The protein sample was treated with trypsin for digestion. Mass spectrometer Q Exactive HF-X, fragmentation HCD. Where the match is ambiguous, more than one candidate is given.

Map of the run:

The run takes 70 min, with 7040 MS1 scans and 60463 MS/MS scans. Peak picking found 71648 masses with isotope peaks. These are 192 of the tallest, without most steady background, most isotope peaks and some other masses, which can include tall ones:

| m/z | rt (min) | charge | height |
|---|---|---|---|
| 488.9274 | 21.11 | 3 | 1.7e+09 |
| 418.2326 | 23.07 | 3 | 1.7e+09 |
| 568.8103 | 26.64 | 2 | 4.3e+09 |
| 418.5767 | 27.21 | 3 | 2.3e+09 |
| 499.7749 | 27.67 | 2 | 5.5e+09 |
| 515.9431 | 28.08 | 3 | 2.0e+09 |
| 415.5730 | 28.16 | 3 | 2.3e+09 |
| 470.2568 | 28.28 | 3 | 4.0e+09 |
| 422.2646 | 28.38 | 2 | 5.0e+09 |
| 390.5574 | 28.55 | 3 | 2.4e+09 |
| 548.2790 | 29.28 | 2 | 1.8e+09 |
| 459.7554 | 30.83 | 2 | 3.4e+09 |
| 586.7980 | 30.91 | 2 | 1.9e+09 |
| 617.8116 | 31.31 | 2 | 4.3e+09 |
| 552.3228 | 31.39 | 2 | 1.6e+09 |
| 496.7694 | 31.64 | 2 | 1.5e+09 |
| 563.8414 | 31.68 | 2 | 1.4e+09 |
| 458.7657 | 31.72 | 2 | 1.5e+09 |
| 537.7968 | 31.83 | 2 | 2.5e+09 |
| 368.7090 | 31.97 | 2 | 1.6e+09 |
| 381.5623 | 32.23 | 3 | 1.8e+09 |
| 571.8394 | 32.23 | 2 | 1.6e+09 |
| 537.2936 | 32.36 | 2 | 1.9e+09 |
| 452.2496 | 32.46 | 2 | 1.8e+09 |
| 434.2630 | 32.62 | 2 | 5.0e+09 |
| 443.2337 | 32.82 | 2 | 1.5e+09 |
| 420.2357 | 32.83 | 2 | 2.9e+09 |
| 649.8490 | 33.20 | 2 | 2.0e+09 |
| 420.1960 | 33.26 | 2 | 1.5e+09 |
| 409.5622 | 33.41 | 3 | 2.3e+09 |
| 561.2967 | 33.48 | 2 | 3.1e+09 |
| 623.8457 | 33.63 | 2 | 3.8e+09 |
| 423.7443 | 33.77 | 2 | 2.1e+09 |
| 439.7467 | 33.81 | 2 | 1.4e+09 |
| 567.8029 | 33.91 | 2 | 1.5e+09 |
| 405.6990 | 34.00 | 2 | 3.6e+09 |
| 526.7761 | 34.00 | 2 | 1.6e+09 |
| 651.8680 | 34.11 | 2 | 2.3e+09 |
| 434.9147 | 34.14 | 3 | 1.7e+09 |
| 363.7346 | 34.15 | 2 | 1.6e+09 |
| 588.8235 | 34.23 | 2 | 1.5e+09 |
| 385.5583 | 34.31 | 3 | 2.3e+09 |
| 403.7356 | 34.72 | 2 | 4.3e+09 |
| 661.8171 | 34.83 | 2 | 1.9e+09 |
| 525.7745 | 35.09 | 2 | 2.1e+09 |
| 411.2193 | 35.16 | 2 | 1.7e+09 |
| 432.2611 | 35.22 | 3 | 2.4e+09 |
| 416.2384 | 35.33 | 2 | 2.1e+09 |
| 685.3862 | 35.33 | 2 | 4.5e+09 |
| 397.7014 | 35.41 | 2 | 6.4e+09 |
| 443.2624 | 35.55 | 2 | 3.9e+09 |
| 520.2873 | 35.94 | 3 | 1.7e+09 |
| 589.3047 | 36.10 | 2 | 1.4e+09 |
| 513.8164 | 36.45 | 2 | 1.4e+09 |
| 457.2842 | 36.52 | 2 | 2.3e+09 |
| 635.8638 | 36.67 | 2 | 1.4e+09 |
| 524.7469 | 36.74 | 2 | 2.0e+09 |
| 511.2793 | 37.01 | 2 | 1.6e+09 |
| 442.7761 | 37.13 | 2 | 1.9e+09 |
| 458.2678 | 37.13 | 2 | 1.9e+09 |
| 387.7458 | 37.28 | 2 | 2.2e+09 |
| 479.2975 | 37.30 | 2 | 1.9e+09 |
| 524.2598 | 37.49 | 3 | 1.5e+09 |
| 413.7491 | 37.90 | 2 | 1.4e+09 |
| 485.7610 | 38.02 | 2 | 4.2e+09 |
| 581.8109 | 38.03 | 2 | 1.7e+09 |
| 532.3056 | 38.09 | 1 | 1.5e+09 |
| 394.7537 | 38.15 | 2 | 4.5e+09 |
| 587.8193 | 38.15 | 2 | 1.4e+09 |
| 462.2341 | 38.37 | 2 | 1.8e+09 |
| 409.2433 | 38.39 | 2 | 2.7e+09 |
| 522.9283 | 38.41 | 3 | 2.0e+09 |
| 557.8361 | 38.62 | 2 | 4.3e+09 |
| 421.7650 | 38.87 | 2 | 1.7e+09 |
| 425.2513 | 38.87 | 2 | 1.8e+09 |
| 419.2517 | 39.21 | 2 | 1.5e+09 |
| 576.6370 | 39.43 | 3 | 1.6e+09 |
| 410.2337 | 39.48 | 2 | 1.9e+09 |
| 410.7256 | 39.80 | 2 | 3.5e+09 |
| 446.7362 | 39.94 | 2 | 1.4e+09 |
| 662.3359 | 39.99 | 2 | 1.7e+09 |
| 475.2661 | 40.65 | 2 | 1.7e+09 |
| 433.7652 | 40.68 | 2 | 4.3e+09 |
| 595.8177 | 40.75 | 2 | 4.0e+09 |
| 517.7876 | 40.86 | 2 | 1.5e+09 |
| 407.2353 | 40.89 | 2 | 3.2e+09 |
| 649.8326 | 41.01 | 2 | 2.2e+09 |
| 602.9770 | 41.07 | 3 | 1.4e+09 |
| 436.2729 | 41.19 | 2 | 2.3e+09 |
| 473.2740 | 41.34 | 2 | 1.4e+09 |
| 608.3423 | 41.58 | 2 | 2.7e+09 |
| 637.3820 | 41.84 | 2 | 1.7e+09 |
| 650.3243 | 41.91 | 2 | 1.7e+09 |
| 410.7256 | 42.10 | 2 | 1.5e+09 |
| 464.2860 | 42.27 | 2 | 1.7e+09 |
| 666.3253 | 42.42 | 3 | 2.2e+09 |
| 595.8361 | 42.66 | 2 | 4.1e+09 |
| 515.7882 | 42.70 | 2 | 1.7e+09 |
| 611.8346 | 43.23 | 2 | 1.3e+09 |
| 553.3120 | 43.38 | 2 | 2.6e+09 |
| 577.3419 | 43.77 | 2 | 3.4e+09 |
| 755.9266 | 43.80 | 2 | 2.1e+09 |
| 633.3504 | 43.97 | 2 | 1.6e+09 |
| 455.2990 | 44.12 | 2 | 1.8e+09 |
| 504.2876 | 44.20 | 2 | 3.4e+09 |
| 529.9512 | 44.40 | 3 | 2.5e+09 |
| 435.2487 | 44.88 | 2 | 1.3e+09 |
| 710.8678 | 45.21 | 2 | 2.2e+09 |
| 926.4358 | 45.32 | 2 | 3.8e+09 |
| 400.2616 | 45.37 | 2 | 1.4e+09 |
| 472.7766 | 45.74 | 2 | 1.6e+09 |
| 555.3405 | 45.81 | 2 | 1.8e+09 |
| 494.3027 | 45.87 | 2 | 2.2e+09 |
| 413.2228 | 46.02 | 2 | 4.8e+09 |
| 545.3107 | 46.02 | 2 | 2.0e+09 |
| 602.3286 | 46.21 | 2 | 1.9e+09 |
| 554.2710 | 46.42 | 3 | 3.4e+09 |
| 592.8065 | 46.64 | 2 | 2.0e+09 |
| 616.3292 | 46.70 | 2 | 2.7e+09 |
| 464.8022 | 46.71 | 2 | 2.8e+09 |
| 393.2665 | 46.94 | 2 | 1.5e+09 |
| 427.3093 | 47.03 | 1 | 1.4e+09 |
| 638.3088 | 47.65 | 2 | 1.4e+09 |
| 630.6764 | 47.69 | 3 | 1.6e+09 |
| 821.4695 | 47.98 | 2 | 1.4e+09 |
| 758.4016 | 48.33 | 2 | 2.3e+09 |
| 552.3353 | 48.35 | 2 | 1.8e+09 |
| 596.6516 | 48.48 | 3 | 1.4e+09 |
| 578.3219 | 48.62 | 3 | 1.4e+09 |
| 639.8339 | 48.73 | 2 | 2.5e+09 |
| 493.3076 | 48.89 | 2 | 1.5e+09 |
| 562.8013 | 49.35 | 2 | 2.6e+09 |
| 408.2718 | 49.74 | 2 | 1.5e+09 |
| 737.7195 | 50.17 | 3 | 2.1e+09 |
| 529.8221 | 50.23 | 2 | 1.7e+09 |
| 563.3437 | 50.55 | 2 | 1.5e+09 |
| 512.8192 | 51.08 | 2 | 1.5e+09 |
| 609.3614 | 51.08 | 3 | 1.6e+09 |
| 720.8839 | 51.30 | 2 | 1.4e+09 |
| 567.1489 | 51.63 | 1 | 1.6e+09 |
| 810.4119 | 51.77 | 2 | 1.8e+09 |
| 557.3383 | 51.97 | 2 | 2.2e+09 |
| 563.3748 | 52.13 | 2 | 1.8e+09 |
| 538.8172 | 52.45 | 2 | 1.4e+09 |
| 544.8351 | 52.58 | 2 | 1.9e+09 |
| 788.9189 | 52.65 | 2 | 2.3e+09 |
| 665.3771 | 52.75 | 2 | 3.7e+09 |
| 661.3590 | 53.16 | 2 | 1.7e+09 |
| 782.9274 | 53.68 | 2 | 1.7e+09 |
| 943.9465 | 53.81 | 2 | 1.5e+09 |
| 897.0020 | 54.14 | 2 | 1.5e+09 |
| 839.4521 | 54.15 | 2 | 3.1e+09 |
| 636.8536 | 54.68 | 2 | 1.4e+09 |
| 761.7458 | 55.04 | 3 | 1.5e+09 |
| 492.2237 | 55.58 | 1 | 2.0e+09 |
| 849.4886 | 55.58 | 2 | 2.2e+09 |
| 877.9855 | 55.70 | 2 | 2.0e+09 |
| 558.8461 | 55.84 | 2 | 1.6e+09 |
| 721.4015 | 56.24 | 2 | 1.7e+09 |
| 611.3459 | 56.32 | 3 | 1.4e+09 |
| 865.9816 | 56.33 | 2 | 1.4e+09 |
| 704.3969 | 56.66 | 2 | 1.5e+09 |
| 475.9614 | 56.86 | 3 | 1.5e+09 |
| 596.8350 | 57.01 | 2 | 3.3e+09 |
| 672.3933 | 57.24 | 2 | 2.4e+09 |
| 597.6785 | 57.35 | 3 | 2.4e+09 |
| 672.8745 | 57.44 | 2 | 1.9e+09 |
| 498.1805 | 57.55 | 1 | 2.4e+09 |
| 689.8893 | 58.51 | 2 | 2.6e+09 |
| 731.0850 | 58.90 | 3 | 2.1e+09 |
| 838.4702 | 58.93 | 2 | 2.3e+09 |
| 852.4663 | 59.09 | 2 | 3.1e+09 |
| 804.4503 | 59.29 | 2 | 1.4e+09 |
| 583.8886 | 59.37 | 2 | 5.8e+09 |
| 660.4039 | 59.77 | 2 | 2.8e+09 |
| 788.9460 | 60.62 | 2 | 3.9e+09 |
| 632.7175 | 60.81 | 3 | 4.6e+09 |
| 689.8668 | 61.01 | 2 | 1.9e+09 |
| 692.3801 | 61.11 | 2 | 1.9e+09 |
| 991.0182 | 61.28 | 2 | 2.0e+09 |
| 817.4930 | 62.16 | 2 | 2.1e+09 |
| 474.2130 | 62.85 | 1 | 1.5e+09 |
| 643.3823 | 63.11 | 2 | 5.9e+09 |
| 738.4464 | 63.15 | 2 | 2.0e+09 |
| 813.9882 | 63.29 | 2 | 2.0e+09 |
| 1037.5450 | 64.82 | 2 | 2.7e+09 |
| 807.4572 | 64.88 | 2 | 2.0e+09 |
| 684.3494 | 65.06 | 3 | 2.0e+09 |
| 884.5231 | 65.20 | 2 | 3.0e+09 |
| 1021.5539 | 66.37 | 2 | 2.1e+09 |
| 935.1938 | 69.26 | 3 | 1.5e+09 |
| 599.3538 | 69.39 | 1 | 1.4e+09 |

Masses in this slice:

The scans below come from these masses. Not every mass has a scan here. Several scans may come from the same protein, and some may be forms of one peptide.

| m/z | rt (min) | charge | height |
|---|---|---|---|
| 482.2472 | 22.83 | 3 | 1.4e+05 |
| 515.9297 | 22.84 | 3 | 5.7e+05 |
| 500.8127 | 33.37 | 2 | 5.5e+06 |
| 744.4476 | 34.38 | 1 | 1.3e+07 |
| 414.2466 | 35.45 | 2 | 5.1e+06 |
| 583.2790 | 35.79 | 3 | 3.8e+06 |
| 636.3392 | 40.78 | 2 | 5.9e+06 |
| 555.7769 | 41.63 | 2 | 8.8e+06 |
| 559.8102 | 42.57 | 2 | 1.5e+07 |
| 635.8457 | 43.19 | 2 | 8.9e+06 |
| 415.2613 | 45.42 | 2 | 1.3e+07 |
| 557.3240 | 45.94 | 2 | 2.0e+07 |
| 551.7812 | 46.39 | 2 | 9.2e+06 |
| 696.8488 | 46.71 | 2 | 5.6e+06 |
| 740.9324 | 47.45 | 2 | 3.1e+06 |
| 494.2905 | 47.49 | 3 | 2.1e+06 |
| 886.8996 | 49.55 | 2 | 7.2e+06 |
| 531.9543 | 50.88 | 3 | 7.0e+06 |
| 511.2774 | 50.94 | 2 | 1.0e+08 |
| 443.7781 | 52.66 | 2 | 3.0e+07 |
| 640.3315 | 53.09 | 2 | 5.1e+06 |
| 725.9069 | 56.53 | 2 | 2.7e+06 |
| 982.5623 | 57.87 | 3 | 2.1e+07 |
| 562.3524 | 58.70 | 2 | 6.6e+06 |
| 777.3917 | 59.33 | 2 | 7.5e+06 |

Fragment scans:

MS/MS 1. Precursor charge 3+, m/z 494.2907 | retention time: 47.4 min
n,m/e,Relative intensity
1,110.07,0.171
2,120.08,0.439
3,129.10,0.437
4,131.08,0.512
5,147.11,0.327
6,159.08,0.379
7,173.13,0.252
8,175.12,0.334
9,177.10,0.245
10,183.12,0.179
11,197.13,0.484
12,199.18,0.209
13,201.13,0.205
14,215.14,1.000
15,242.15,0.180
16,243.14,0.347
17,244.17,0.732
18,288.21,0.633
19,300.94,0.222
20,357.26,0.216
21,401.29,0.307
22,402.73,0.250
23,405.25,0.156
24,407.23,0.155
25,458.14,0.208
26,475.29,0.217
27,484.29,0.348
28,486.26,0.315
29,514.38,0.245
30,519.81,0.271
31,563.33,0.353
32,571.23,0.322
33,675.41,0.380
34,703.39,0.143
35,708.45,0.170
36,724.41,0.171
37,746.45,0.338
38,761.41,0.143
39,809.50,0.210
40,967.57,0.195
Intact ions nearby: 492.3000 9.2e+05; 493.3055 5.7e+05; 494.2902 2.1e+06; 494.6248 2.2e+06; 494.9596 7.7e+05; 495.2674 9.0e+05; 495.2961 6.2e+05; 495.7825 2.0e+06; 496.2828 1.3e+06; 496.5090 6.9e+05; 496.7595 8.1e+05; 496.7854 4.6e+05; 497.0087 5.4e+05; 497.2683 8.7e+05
Possible identities:
- ELLSAGTTTIHLPK (confidence 99%)
Protein: Ethanolamine utilization protein (CNY62_00170, A0A1D2KU45)
Interpreted peaks:
215.14: a2
244.17: y2
129.10: y1-H2O
563.33: y11²⁺
484.29: y9²⁺
243.14: b2
147.11: y1
519.81: y10²⁺
475.29: y9-H2O²⁺
357.26: y3
809.50: y7
967.57: y9
110.07: imm. H
708.45: y6
405.25: y7²⁺

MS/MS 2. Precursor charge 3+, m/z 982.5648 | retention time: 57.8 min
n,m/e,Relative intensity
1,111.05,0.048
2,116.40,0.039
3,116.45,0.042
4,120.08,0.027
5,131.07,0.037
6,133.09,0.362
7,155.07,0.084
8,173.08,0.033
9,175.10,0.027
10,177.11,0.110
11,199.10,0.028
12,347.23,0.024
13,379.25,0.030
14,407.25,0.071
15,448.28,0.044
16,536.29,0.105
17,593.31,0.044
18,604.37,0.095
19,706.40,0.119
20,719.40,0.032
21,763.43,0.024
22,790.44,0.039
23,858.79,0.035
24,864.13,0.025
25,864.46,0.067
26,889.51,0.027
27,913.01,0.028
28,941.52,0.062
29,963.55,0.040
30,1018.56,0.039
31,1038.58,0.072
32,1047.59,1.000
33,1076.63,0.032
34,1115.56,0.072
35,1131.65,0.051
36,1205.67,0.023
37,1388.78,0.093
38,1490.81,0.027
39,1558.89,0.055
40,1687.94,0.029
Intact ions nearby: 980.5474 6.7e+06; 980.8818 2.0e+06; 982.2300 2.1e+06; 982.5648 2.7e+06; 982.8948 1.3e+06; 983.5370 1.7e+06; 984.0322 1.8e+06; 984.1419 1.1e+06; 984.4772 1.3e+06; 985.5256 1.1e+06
Possible identities: no peptide assigned

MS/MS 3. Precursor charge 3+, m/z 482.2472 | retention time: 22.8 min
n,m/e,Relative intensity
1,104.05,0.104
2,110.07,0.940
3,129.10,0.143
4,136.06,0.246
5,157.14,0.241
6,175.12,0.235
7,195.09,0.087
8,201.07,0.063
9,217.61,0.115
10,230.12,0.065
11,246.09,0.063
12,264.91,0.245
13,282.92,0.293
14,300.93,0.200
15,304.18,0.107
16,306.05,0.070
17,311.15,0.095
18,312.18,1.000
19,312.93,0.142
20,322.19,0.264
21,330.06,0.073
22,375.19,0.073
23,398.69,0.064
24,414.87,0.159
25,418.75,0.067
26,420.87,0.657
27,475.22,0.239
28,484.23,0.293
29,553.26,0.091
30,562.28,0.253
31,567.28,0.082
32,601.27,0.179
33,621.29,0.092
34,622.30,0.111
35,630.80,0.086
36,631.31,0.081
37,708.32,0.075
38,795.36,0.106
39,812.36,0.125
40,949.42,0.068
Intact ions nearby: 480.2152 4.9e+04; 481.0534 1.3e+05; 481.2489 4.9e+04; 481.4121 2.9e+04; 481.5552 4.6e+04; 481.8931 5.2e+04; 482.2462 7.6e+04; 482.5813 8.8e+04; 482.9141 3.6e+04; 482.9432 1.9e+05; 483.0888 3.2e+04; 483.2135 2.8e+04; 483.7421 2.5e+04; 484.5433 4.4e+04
Possible identities:
- ALHGATVSSHGDHR (confidence 99%)
Protein: 3-phosphoshikimate 1-carboxyvinyltransferase (aroA, A0A1D2LDS6)
Interpreted peaks:
312.18: y2
110.07: imm. H
420.87: y12³⁺
484.23: y4
322.19: b3
562.28: y11²⁺
157.14: a2
175.12: y1
622.30: y12-NH3²⁺
304.18: b3-H2O
795.36: y7
311.15: y5²⁺
621.29: y5
553.26: y11-H2O²⁺
195.09: HG internal
630.80: y12²⁺
567.28: b12²⁺
708.32: y6
375.19: TVSS internal
230.12: GAT internal

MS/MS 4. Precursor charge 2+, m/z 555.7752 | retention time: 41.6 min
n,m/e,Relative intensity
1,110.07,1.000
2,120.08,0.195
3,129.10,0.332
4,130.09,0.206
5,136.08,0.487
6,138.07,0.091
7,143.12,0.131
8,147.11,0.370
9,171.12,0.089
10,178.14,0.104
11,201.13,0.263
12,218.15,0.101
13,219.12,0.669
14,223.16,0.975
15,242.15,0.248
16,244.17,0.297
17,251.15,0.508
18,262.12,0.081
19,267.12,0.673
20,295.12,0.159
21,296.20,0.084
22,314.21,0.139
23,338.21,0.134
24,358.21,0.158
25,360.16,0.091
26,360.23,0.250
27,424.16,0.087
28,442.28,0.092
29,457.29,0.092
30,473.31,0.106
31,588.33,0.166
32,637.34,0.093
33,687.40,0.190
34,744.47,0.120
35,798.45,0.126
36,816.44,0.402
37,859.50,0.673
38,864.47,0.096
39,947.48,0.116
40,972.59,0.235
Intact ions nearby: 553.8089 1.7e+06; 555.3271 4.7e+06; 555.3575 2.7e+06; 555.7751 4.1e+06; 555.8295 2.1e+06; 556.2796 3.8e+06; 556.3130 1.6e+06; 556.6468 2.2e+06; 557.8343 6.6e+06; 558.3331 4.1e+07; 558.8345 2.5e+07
Possible identities:
- YMEVMVNPK (confidence 90%)
Protein: Phosphoribosylformylglycinamidine synthase subunit PurS (purS, A0A1D2K8G7)
Interpreted peaks:
267.12: a2
136.08: imm. Y
816.44: y7
147.11: y1
129.10: y1-H2O
244.17: y2
130.09: y1-NH3
687.40: y6
588.33: y5
295.12: b2
358.21: y3
947.48: y8
457.29: y4
360.16: MEV internal
424.16: b3
Further peaks fit a co-eluting peptide: HIDASLIGGVK (2+, m/z 555.33): b2 251.15, y4 360.23, y5 473.31, b6 637.34, y8 744.47, y9 859.50, b9 864.47, y10 972.59

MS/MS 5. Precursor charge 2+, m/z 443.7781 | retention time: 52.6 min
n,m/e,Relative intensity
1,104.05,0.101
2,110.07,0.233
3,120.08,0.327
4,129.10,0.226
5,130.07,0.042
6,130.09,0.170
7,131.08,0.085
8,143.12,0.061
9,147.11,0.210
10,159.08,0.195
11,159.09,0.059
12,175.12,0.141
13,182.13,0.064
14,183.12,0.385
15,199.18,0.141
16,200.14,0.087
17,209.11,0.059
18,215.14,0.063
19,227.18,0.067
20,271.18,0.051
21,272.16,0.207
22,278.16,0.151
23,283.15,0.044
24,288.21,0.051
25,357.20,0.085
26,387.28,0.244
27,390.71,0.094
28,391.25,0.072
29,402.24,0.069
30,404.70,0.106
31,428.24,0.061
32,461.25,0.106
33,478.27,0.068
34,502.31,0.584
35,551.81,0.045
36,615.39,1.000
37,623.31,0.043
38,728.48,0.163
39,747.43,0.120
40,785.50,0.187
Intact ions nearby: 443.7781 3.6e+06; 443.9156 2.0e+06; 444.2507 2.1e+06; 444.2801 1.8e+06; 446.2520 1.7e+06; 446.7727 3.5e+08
Possible identities:
- TGIIDVLR (confidence 99%)
Protein: 3-phosphoshikimate 1-carboxyvinyltransferase (aroA, A0A1D2LDS6)
Interpreted peaks:
615.39: y5
502.31: y4
387.28: y3
272.16: b3
159.08: b2
785.50: y7
728.48: y6
199.18: II-CO internal
175.12: y1
131.08: a2
227.18: II internal
271.18: y2-NH3
288.21: y2

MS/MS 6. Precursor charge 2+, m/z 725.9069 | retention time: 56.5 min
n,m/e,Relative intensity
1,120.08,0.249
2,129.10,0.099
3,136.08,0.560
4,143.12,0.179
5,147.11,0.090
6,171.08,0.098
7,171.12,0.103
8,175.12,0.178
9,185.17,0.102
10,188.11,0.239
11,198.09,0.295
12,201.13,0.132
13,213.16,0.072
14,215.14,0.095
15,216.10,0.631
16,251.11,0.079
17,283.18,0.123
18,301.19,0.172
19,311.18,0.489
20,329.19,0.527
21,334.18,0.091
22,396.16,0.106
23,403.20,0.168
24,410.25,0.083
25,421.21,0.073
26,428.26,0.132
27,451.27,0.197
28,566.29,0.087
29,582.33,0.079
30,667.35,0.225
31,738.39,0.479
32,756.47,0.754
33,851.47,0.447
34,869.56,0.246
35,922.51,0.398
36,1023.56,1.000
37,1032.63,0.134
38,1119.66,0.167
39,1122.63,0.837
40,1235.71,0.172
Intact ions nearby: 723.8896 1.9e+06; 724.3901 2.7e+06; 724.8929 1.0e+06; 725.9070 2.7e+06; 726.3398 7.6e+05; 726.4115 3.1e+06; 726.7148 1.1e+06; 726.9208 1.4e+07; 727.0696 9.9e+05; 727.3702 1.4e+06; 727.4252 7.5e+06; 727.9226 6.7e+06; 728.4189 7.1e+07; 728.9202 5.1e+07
Possible identities:
- NTIVTALATDYIR (confidence 99%)
Protein: Ethanolamine utilization protein (CNY62_00170, A0A1D2KU45)
Interpreted peaks:
1023.56: y9
1122.63: y10
216.10: b2
136.08: imm. Y
329.19: b3
311.18: b3-H2O
738.39: y6
851.47: y7
922.51: y8
198.09: b2-H2O
188.11: a2
667.35: y5
451.27: y3
175.12: y1
1235.71: y11
301.19: a3
201.13: VT internal
428.26: b4
185.17: IV-CO internal
215.14: TI internal
410.25: b4-H2O
582.33: b6-H2O
213.16: IV internal

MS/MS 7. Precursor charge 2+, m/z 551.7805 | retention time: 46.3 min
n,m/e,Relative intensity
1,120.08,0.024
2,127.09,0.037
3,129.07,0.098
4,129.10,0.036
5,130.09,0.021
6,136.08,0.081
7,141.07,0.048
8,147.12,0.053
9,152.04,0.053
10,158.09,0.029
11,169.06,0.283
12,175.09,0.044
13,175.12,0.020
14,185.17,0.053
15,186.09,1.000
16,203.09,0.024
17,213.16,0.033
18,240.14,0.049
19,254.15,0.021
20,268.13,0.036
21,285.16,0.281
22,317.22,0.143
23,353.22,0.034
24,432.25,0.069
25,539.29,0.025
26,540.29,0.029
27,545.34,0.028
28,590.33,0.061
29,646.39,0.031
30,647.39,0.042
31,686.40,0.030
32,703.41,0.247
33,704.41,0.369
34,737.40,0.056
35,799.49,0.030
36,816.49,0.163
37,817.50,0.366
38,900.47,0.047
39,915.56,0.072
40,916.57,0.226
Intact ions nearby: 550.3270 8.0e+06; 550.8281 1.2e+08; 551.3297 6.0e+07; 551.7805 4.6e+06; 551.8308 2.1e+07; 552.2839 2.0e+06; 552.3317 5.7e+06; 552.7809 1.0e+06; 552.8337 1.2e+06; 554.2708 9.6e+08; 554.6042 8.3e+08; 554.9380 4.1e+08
Possible identities:
- AMYFSASGLR (confidence 90%)
Protein: MFS transporter (BTBSAS_10181, A0A1D2LE94)
Interpreted peaks:
136.08: imm. Y
590.33: y6
737.40: y7
900.47: y8
175.09: a2
158.09: y1-NH3
203.09: b2
120.08: imm. F
175.12: y1

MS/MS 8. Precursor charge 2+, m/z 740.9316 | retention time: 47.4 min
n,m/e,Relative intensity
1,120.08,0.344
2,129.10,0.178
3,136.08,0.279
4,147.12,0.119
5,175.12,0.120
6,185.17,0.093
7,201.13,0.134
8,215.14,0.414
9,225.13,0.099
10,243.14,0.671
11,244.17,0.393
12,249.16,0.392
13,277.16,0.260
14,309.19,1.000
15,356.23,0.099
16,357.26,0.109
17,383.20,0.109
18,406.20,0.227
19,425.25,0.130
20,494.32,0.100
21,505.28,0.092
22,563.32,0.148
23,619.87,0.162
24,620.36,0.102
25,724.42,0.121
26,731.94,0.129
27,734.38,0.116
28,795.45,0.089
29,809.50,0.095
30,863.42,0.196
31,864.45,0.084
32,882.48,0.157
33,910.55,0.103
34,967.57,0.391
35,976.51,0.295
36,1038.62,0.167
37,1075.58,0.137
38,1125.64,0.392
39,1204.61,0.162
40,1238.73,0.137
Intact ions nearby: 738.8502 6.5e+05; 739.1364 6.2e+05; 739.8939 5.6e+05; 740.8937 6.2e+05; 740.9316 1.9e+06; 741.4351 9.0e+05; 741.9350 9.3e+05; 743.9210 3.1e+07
Same neutral mass as scan 1, at another charge and at about the same time. The peaks in common include that scan's b2, y1, y2, y3, y7, y9 and y11²⁺.
Possible identities:
- ELLSAGTTTIHLPK (confidence 90%)
Protein: Ethanolamine utilization protein (CNY62_00170, A0A1D2KU45)
Interpreted peaks:
243.14: b2
215.14: a2
244.17: y2
1125.64: y11
967.57: y9
129.10: y1-H2O
1038.62: y10
619.87: y12²⁺
563.32: y11²⁺
1238.73: y12
425.25: b4-H2O
147.12: y1
357.26: y3
910.55: y8
494.32: y4
225.13: b2-H2O
356.23: b3
809.50: y7
Further peaks fit a co-eluting peptide: LYEVLENSGLSEK (2+, m/z 740.89): b2 277.16, b3 406.20, y7 734.38, y8 863.42, y9 976.51, y10 1075.58, y11 1204.61

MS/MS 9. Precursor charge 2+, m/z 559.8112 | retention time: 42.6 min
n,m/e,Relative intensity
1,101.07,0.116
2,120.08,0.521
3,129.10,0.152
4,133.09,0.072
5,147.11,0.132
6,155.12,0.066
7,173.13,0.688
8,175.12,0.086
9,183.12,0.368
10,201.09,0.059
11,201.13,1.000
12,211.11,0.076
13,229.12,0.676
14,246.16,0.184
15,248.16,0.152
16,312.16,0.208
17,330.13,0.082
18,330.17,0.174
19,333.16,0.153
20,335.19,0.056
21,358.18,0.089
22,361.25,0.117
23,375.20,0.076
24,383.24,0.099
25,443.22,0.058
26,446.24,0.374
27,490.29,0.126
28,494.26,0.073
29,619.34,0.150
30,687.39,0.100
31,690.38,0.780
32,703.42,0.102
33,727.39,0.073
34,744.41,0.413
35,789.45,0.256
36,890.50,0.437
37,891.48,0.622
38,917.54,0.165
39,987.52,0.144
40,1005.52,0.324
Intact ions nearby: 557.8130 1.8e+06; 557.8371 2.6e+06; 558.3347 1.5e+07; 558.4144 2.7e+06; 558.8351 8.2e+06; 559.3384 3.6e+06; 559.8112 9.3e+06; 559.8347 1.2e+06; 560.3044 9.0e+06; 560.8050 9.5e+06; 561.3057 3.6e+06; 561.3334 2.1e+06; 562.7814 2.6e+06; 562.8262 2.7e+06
Possible identities:
- IDTVAEELTK (confidence 99%)
Protein: 3-phosphoshikimate 1-carboxyvinyltransferase (aroA, A0A1D2LDS6)
Interpreted peaks:
201.13: a2
690.38: y6
229.12: b2
890.50: y8
1005.52: y9
789.45: y7
312.16: b3-H2O
330.17: b3
248.16: y2
129.10: y1-H2O
619.34: y5
987.52: y9-H2O
147.11: y1
490.29: y4
361.25: y3
330.13: AEE internal
211.11: b2-H2O
494.26: y9-H2O²⁺
201.09: AE internal
443.22: AEEL internal

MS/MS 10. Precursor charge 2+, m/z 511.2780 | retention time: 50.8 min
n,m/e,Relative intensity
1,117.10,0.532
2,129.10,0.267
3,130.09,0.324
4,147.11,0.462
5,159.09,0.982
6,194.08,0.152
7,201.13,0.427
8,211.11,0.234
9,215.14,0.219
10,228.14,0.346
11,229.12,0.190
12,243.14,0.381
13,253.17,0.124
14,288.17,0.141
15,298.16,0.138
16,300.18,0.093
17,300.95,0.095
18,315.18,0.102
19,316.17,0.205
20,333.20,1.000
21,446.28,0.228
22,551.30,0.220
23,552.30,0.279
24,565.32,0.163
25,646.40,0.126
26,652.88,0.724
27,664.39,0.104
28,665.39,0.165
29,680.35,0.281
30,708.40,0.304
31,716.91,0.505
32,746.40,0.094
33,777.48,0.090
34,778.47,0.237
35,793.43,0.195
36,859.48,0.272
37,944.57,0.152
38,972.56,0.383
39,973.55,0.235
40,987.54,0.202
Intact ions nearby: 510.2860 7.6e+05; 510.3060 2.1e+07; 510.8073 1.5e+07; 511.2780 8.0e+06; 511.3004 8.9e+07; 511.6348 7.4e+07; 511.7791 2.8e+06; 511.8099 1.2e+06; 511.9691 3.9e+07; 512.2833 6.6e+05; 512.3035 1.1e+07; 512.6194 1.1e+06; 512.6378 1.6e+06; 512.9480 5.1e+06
Possible identities:
- DLLDYVQR (confidence 90%)
Protein: DUF1149 domain-containing protein (BTBSAS_40093, A0A1D2KE80)
Interpreted peaks:
201.13: a2
680.35: y5
211.11: b2-H2O
793.43: y6
229.12: b2
565.32: y4

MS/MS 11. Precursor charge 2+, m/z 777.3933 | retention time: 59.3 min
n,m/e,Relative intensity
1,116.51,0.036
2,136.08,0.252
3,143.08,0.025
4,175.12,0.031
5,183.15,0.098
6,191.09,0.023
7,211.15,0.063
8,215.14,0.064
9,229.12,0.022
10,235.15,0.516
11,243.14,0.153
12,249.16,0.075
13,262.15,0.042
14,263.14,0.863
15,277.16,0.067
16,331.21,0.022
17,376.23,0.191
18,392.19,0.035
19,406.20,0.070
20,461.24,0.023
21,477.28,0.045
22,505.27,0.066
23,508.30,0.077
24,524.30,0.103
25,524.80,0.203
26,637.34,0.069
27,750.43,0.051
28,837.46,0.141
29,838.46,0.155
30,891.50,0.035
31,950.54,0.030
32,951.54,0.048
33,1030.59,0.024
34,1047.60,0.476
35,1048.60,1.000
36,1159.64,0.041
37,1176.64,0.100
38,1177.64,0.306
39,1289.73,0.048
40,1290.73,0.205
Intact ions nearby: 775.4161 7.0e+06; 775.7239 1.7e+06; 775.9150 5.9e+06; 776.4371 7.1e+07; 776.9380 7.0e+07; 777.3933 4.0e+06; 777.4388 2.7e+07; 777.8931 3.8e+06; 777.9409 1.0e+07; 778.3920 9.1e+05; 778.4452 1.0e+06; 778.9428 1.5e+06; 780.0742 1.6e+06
Possible identities:
- SMSEEVIGFIEANK (confidence 60%)
Protein: TetR/AcrR family transcriptional regulator (CNY62_04885, A0A1D2KM50), if the peptide is right
Interpreted peaks:
891.50: y8
461.24: y4
191.09: a2

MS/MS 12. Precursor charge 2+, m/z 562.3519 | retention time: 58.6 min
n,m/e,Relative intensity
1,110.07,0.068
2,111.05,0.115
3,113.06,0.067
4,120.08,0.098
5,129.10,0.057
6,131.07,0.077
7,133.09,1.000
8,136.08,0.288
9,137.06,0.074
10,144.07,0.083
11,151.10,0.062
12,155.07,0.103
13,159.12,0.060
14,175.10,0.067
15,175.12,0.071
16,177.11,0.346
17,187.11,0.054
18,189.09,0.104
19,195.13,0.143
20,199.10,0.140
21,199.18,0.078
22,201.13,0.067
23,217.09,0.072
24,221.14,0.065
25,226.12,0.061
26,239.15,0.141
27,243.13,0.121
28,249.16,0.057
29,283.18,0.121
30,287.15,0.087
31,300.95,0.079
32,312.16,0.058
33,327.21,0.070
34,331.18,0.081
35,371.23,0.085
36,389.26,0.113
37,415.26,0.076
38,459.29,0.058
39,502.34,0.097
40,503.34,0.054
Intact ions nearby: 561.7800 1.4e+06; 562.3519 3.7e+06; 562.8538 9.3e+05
Possible identities: no reliable match

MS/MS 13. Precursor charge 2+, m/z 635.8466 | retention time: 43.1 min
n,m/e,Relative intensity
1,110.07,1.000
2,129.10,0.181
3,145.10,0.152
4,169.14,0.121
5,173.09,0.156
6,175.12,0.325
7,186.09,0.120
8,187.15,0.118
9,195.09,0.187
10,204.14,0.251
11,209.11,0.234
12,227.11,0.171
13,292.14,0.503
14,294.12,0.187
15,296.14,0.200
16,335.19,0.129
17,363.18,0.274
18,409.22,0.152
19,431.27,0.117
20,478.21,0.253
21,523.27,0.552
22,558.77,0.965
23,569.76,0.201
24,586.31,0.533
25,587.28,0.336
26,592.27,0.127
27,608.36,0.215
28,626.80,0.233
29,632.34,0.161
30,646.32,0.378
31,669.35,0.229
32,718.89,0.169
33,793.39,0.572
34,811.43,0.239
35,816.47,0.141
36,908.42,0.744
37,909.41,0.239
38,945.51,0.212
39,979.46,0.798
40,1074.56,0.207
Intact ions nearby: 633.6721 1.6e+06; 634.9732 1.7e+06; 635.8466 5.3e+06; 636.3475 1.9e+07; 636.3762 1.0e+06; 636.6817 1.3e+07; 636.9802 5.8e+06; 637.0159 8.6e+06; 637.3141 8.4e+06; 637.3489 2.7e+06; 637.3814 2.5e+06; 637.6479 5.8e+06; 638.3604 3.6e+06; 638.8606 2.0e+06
Possible identities:
- VPEEAIQELSR (confidence 90%)
Protein: DUF1149 domain-containing protein (BTBSAS_40093, A0A1D2KE80)
Interpreted peaks:
586.31: y10²⁺
175.12: y1
945.51: y8
1074.56: y9
632.34: y5
816.47: y7
169.14: a2

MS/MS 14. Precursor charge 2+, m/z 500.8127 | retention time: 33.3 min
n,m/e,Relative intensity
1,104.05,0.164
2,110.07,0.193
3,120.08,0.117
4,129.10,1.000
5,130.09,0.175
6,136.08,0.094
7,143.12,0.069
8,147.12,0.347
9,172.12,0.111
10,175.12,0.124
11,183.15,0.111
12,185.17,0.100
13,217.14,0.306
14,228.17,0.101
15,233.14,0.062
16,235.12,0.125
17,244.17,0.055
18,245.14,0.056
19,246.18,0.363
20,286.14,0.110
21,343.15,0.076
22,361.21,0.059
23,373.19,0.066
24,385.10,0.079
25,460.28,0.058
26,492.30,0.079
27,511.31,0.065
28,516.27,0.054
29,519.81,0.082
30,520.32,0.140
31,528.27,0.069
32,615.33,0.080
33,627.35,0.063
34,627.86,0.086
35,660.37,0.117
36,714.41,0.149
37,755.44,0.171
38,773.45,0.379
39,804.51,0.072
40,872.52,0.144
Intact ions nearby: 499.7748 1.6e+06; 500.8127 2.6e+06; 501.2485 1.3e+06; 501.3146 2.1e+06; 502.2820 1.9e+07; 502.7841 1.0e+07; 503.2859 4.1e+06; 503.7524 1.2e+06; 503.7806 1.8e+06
Possible identities:
- KVLAEVDVK (confidence 99%)
Protein: Ethanolamine utilization protein (CNY62_00170, A0A1D2KU45)
Interpreted peaks:
129.10: y1-H2O
773.45: y7
246.18: y2
147.12: y1
130.09: y1-NH3
755.44: b7
872.52: y8
660.37: y6
228.17: b2
492.30: parent-NH3²⁺
361.21: y3
460.28: y4

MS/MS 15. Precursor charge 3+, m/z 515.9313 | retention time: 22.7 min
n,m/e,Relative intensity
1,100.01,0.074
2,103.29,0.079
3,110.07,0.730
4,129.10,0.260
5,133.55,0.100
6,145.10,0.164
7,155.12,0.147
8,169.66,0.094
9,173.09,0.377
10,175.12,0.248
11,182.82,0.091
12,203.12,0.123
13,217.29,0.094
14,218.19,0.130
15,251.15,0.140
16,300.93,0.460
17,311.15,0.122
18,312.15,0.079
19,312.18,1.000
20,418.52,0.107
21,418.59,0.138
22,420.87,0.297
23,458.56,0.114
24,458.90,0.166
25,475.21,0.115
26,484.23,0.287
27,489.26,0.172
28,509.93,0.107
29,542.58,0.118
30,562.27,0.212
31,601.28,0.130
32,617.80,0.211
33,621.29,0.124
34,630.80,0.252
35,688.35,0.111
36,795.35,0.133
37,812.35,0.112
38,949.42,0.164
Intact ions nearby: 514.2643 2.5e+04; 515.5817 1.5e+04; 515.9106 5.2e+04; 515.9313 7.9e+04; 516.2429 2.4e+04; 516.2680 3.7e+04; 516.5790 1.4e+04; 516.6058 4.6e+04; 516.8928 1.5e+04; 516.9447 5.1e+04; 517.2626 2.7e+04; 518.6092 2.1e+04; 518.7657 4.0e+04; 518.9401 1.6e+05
Against scan 3, this peptide measures about 101.05 Da heavier. The two peak together, so the shorter may have broken off the longer in the ion source. Shared peaks include scan 3's y2, y4, y5, y5²⁺, y7, y11²⁺, y12²⁺ and y12³⁺. Shifted by that mass, divided by the ion's charge: scan 3's b12²⁺ to 617.80 (b13²⁺ here).
Possible identities:
- TALHGATVSSHGDHR (confidence 99%)
Protein: 3-phosphoshikimate 1-carboxyvinyltransferase (aroA, A0A1D2LDS6)
Interpreted peaks:
312.18: y2
110.07: imm. H
173.09: b2
420.87: y12³⁺
484.23: y4
630.80: y12²⁺
175.12: y1
562.27: y11²⁺
617.80: b13²⁺
458.90: y13³⁺ 13C
145.10: a2
251.15: LH internal
795.35: y7
621.29: y5
311.15: y5²⁺
458.56: y13³⁺
509.93: parent-H2O³⁺

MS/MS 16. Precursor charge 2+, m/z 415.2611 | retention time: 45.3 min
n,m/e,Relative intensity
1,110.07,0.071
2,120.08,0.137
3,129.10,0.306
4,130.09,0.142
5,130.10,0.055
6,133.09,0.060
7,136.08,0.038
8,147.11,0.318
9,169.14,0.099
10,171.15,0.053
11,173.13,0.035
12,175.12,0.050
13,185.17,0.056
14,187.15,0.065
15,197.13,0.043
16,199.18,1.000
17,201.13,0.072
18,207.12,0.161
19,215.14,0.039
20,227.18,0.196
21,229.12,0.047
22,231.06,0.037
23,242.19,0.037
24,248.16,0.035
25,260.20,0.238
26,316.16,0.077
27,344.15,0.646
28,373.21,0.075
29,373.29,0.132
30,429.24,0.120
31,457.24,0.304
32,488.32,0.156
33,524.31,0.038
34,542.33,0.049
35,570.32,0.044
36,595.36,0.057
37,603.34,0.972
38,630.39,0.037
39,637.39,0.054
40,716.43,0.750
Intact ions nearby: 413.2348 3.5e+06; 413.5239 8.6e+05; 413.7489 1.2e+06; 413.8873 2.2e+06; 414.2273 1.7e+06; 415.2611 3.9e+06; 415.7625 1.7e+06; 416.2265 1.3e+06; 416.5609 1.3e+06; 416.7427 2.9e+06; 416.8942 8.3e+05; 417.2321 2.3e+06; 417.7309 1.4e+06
Possible identities:
- IIDDLIK (confidence 99%)
Protein: TetR/AcrR family transcriptional regulator (CNY62_04885, A0A1D2KM50)
Interpreted peaks:
199.18: a2
603.34: y5
716.43: y6
344.15: IDD internal
147.11: y1
129.10: y1-H2O
457.24: b4
260.20: y2
227.18: b2
488.32: y4
130.09: y1-NH3
373.29: y3
429.24: a4
201.13: ID-CO internal
542.33: a5
229.12: ID internal
570.32: b5
242.19: y2-H2O
231.06: DD internal

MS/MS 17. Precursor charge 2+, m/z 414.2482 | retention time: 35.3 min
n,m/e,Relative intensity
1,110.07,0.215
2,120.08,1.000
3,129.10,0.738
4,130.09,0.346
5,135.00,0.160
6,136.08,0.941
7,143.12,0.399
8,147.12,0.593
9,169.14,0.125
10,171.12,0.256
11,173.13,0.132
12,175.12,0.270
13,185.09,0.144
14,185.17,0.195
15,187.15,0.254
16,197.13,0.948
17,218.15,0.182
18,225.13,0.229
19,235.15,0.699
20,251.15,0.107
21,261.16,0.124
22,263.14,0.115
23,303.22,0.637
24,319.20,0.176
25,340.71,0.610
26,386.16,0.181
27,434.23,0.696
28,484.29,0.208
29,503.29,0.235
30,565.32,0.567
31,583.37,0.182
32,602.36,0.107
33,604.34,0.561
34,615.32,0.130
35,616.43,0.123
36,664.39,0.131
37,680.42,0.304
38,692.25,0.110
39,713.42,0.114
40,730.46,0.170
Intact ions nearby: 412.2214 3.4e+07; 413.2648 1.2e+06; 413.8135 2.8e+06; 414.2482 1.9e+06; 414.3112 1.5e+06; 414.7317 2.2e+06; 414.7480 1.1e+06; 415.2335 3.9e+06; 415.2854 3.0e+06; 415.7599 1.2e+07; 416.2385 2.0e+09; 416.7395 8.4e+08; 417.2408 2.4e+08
Possible identities:
- FPVHLSK (confidence 98%)
Protein: Ethanolamine utilization protein (CNY62_00170, A0A1D2KU45)
Interpreted peaks:
120.08: imm. F
129.10: y1-H2O
340.71: y6²⁺
147.12: y1
130.09: y1-NH3
680.42: y6
110.07: imm. H
484.29: y4
583.37: y5

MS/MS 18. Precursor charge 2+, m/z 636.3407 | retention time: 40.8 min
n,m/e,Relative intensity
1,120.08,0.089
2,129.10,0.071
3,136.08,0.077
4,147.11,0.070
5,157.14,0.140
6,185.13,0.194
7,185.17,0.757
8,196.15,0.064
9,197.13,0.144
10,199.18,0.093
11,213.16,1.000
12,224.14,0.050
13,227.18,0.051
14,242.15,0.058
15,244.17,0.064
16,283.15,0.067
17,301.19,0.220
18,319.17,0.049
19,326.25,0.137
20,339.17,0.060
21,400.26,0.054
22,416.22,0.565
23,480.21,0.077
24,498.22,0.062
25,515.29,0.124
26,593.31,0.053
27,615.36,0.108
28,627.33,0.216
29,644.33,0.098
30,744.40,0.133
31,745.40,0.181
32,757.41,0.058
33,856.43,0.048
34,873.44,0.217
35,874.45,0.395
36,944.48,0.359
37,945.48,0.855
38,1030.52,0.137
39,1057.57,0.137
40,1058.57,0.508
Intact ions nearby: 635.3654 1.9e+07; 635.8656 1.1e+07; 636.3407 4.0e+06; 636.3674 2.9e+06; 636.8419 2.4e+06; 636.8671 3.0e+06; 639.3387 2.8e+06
Possible identities:
- QLN[+0.9840]GTIEVPGDK (confidence 95%)
Protein: 3-phosphoshikimate 1-carboxyvinyltransferase (aroA, A0A1D2LDS6)
Interpreted peaks:
416.22: y4
627.33: parent-H2O²⁺
1030.52: y10
515.29: y5
644.33: y6
129.10: y1-H2O
147.11: y1
498.22: b5-NH3
339.17: b3-H2O
242.15: b2
757.41: y7
224.14: b2-H2O
319.17: y3

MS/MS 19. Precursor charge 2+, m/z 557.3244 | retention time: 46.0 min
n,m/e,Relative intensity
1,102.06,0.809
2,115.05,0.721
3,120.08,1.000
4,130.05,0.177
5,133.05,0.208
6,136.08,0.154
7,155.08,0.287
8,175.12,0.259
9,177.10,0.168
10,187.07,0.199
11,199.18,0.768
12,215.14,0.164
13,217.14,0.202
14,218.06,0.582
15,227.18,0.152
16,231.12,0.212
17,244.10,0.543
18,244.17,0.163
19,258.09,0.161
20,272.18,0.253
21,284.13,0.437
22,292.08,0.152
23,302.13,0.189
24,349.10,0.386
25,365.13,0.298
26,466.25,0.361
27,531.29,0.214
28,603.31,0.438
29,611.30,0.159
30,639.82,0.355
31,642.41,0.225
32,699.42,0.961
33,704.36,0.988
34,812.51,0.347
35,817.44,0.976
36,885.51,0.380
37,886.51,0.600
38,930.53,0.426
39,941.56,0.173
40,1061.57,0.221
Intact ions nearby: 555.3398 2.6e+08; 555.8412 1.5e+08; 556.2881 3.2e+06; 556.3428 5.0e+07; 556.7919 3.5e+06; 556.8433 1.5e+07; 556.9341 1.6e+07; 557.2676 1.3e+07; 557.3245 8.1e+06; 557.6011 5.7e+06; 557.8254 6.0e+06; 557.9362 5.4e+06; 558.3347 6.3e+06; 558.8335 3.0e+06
Possible identities:
- ATEIGGSLIPR (confidence 99%)
Protein: 3-phosphoshikimate 1-carboxyvinyltransferase (aroA, A0A1D2LDS6)
Interpreted peaks:
699.42: y7
102.06: imm. E
284.13: b3-H2O
812.51: y8
155.08: b2-H2O
175.12: y1
272.18: y2
642.41: y6
941.56: y9

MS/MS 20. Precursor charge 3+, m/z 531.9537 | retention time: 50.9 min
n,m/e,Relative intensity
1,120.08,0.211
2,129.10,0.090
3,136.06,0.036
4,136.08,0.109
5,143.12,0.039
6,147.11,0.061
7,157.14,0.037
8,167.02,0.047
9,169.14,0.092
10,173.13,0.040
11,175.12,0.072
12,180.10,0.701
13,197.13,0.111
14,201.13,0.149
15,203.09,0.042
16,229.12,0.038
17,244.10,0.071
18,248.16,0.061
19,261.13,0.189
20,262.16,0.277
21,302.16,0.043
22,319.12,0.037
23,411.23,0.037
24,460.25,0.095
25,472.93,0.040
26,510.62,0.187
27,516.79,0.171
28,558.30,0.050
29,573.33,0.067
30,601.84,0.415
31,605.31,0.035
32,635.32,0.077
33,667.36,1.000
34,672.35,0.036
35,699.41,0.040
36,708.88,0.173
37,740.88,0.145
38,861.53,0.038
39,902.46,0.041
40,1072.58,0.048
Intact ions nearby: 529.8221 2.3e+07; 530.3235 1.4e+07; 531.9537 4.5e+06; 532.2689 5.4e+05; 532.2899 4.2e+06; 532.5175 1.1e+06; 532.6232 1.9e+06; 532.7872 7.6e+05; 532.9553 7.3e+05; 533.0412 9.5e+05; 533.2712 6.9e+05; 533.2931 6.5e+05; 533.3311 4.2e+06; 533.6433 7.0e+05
Possible identities:
- LM[+15.9949]MGILAGRPFESR (confidence 99%)
Protein: 3-phosphoshikimate 1-carboxyvinyltransferase (aroA, A0A1D2LDS6)
Interpreted peaks:
667.36: y12²⁺
601.84: y11²⁺
262.16: y2
120.08: imm. F
261.13: b2
510.62: parent-CH4SO³⁺
708.88: y13-CH4SO²⁺
516.79: y9²⁺
740.88: y13²⁺
197.13: b2-CH4SO
460.25: y8²⁺
635.32: y5
175.12: y1
573.33: y10²⁺
302.16: MGI internal
902.46: y8-NH3

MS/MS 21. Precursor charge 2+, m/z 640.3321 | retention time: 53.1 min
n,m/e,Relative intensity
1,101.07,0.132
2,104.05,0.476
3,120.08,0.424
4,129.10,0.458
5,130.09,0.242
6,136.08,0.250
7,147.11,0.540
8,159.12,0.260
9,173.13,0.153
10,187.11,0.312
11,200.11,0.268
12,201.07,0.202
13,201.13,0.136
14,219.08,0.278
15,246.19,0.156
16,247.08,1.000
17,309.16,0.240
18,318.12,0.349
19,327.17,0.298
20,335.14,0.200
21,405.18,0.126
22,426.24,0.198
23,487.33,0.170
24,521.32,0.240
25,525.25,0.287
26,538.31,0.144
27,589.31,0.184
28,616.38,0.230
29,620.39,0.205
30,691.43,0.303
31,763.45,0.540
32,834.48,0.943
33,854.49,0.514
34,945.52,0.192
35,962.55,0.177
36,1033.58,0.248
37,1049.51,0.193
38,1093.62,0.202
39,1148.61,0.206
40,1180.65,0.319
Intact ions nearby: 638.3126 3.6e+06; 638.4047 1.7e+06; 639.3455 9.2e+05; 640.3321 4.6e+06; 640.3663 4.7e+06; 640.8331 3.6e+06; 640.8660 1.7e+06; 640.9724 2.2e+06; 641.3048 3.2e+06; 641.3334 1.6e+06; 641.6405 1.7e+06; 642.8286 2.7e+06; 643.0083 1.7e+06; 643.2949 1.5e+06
Possible identities:
- MDAQAFEQLVK (confidence 99%)
Protein: Ethanolamine utilization protein (CNY62_00170, A0A1D2KU45)
Interpreted peaks:
247.08: b2
834.48: y7
763.45: y6
147.11: y1
104.05: imm. M
129.10: y1-H2O
120.08: imm. F
318.12: b3
219.08: a2
200.11: AQ internal
1033.58: y9
130.09: y1-NH3
616.38: y5
1148.61: y10
945.52: y8-NH3
962.55: y8
487.33: y4
246.19: y2
101.07: imm. Q
405.18: FEQ internal

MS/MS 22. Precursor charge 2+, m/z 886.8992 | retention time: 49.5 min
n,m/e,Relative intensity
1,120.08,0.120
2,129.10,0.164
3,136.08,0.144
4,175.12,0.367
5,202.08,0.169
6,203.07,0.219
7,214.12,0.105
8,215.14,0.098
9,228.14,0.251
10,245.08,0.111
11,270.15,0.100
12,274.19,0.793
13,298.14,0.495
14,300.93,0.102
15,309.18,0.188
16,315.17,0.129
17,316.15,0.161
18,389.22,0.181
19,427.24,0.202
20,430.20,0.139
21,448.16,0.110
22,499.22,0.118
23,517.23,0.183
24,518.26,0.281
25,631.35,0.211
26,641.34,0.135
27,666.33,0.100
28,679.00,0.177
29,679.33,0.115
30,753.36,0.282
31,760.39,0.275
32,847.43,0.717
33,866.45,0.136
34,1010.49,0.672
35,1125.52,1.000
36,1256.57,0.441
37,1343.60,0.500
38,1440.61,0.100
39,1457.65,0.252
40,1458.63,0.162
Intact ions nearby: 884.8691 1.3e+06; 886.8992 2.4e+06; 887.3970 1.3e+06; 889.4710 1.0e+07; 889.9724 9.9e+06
Possible identities:
- DSLNSMDYSEIEDVR (confidence 99%)
Protein: Phosphoribosylformylglycinamidine synthase subunit PurS (purS, A0A1D2K8G7)
Interpreted peaks:
1125.52: y9
274.19: y2
847.43: y7
1010.49: y8
1343.60: y11
298.14: b3-H2O
1256.57: y10
175.12: y1
518.26: y4
760.39: y6
1457.65: y12
228.14: LN internal
203.07: b2
631.35: y5
517.23: b5
389.22: y3
202.08: NS internal
316.15: b3
136.08: imm. Y
430.20: b4
315.17: SLN internal
499.22: b5-H2O
245.08: ED internal
448.16: NSMD internal
1440.61: y12-NH3

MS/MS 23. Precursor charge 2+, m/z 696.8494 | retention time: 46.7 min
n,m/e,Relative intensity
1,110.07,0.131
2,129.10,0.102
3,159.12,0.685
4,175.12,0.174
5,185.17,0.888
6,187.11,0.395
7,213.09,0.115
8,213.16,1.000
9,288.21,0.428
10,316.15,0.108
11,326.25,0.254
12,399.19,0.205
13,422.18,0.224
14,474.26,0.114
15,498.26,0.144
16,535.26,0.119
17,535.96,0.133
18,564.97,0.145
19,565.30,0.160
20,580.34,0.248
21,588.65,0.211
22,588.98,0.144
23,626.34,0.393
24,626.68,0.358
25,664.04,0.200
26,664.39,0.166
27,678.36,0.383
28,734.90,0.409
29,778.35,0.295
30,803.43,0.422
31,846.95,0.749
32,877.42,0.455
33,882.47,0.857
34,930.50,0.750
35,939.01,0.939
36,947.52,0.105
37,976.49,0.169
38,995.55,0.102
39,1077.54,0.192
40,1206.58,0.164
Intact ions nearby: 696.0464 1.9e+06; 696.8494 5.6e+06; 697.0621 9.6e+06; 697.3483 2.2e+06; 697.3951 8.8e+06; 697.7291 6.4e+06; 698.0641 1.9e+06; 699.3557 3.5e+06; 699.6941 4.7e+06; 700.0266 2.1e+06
Possible identities:
- SVETVVNEIC[+57.0215]DK (confidence 99%)
Protein: Phosphoribosylformylglycinamidine synthase subunit PurS (purS, A0A1D2K8G7)
Interpreted peaks:
159.12: a2
877.42: y7
187.11: b2
778.35: y6
422.18: y3
399.19: b4-H2O
1077.54: y9
976.49: y8
1206.58: y10
498.26: b5-H2O
535.26: y4
316.15: b3
129.10: y1-H2O

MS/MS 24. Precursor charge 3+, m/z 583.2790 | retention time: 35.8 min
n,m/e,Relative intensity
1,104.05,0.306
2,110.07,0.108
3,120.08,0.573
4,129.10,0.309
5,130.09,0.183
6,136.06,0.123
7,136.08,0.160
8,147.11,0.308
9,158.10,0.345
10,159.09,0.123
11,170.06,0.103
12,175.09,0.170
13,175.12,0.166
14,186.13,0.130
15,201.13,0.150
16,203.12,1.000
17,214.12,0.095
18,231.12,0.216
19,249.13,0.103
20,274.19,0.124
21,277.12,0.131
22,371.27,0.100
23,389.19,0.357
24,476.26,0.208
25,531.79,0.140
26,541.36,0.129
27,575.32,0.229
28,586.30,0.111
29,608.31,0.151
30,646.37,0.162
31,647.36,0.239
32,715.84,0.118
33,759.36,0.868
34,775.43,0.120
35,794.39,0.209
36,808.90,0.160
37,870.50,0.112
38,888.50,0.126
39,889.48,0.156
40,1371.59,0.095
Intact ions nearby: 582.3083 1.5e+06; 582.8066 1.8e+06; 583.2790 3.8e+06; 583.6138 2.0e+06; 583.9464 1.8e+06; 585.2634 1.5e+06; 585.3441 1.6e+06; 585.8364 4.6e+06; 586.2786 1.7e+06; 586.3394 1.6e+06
Possible identities:
- MVSSGDNYSREEFVK (confidence 90%)
Protein: TetR/AcrR family transcriptional regulator (CNY62_04885, A0A1D2KM50)
Interpreted peaks:
203.12: a2
759.36: y13²⁺
120.08: imm. F
129.10: y1-H2O
147.11: y1
104.05: imm. M
231.12: b2
130.09: y1-NH3
808.90: y14²⁺
136.08: imm. Y
277.12: EF internal
715.84: y12²⁺
586.30: y9²⁺
249.13: EF-CO internal

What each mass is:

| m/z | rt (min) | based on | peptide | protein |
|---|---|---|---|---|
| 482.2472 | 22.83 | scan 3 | ALHGATVSSHGDHR | aroA |
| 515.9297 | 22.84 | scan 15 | TALHGATVSSHGDHR | aroA |
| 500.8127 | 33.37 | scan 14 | KVLAEVDVK | Ethanolamine utilization protein (A0A1D2KU45) |
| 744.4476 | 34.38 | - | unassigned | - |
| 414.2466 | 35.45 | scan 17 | FPVHLSK | Ethanolamine utilization protein (A0A1D2KU45) |
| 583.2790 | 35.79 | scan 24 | MVSSGDNYSREEFVK | TetR/AcrR family transcriptional regulator (A0A1D2KM50) |
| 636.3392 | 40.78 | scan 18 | QLN[+0.9840]GTIEVPGDK | aroA |
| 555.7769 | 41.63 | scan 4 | YMEVMVNPK | purS |
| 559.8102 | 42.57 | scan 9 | IDTVAEELTK | aroA |
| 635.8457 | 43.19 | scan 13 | VPEEAIQELSR | DUF1149 domain-containing protein (A0A1D2KE80) |
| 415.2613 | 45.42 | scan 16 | IIDDLIK | TetR/AcrR family transcriptional regulator (A0A1D2KM50) |
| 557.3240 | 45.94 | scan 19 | ATEIGGSLIPR | aroA |
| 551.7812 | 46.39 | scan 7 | AMYFSASGLR | MFS transporter (A0A1D2LE94) |
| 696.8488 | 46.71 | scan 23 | SVETVVNEIC[+57.0215]DK | purS |
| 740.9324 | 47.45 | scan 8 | ELLSAGTTTIHLPK | Ethanolamine utilization protein (A0A1D2KU45) |
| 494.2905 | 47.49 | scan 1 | ELLSAGTTTIHLPK | Ethanolamine utilization protein (A0A1D2KU45) |
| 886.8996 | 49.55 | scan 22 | DSLNSMDYSEIEDVR | purS |
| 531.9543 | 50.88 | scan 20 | LM[+15.9949]MGILAGRPFESR | aroA |
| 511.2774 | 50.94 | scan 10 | DLLDYVQR | DUF1149 domain-containing protein (A0A1D2KE80) |
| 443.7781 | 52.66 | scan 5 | TGIIDVLR | aroA |
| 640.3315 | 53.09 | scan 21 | MDAQAFEQLVK | Ethanolamine utilization protein (A0A1D2KU45) |
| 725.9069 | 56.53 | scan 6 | NTIVTALATDYIR | Ethanolamine utilization protein (A0A1D2KU45) |
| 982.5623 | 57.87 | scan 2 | unassigned | - |
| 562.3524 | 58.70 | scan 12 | unassigned | - |
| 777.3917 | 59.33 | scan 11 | SMSEEVIGFIEANK (uncertain) | TetR/AcrR family transcriptional regulator (A0A1D2KM50), if the peptide is right |

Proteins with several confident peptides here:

- Scans 1, 6, 8, 14, 17 and 21: 5 peptides of Ethanolamine utilization protein (CNY62_00170, A0A1D2KU45). These scans cover residues 1-11, 144-150 and 160-195 of its 204 residues.
- Scans 3, 5, 9, 15, 18, 19 and 20: 7 peptides of 3-phosphoshikimate 1-carboxyvinyltransferase (aroA, A0A1D2LDS6). These scans cover residues 9-20, 97-110, 262-269, 299-309, 344-353 and 371-385 of its 425 residues.
- Scans 4, 22 and 23: 3 peptides of Phosphoribosylformylglycinamidine synthase subunit PurS (purS, A0A1D2K8G7). These scans cover residues 24-38, 42-50 and 53-64 of its 84 residues.
- Scans 10 and 13: 2 peptides of DUF1149 domain-containing protein (BTBSAS_40093, A0A1D2KE80). These scans cover residues 88-106 of its 128 residues.
- Scans 16 and 24: 2 peptides of TetR/AcrR family transcriptional regulator (CNY62_04885, A0A1D2KM50). These scans cover residues 159-180 of its 180 residues. Scan 11 may belong here too.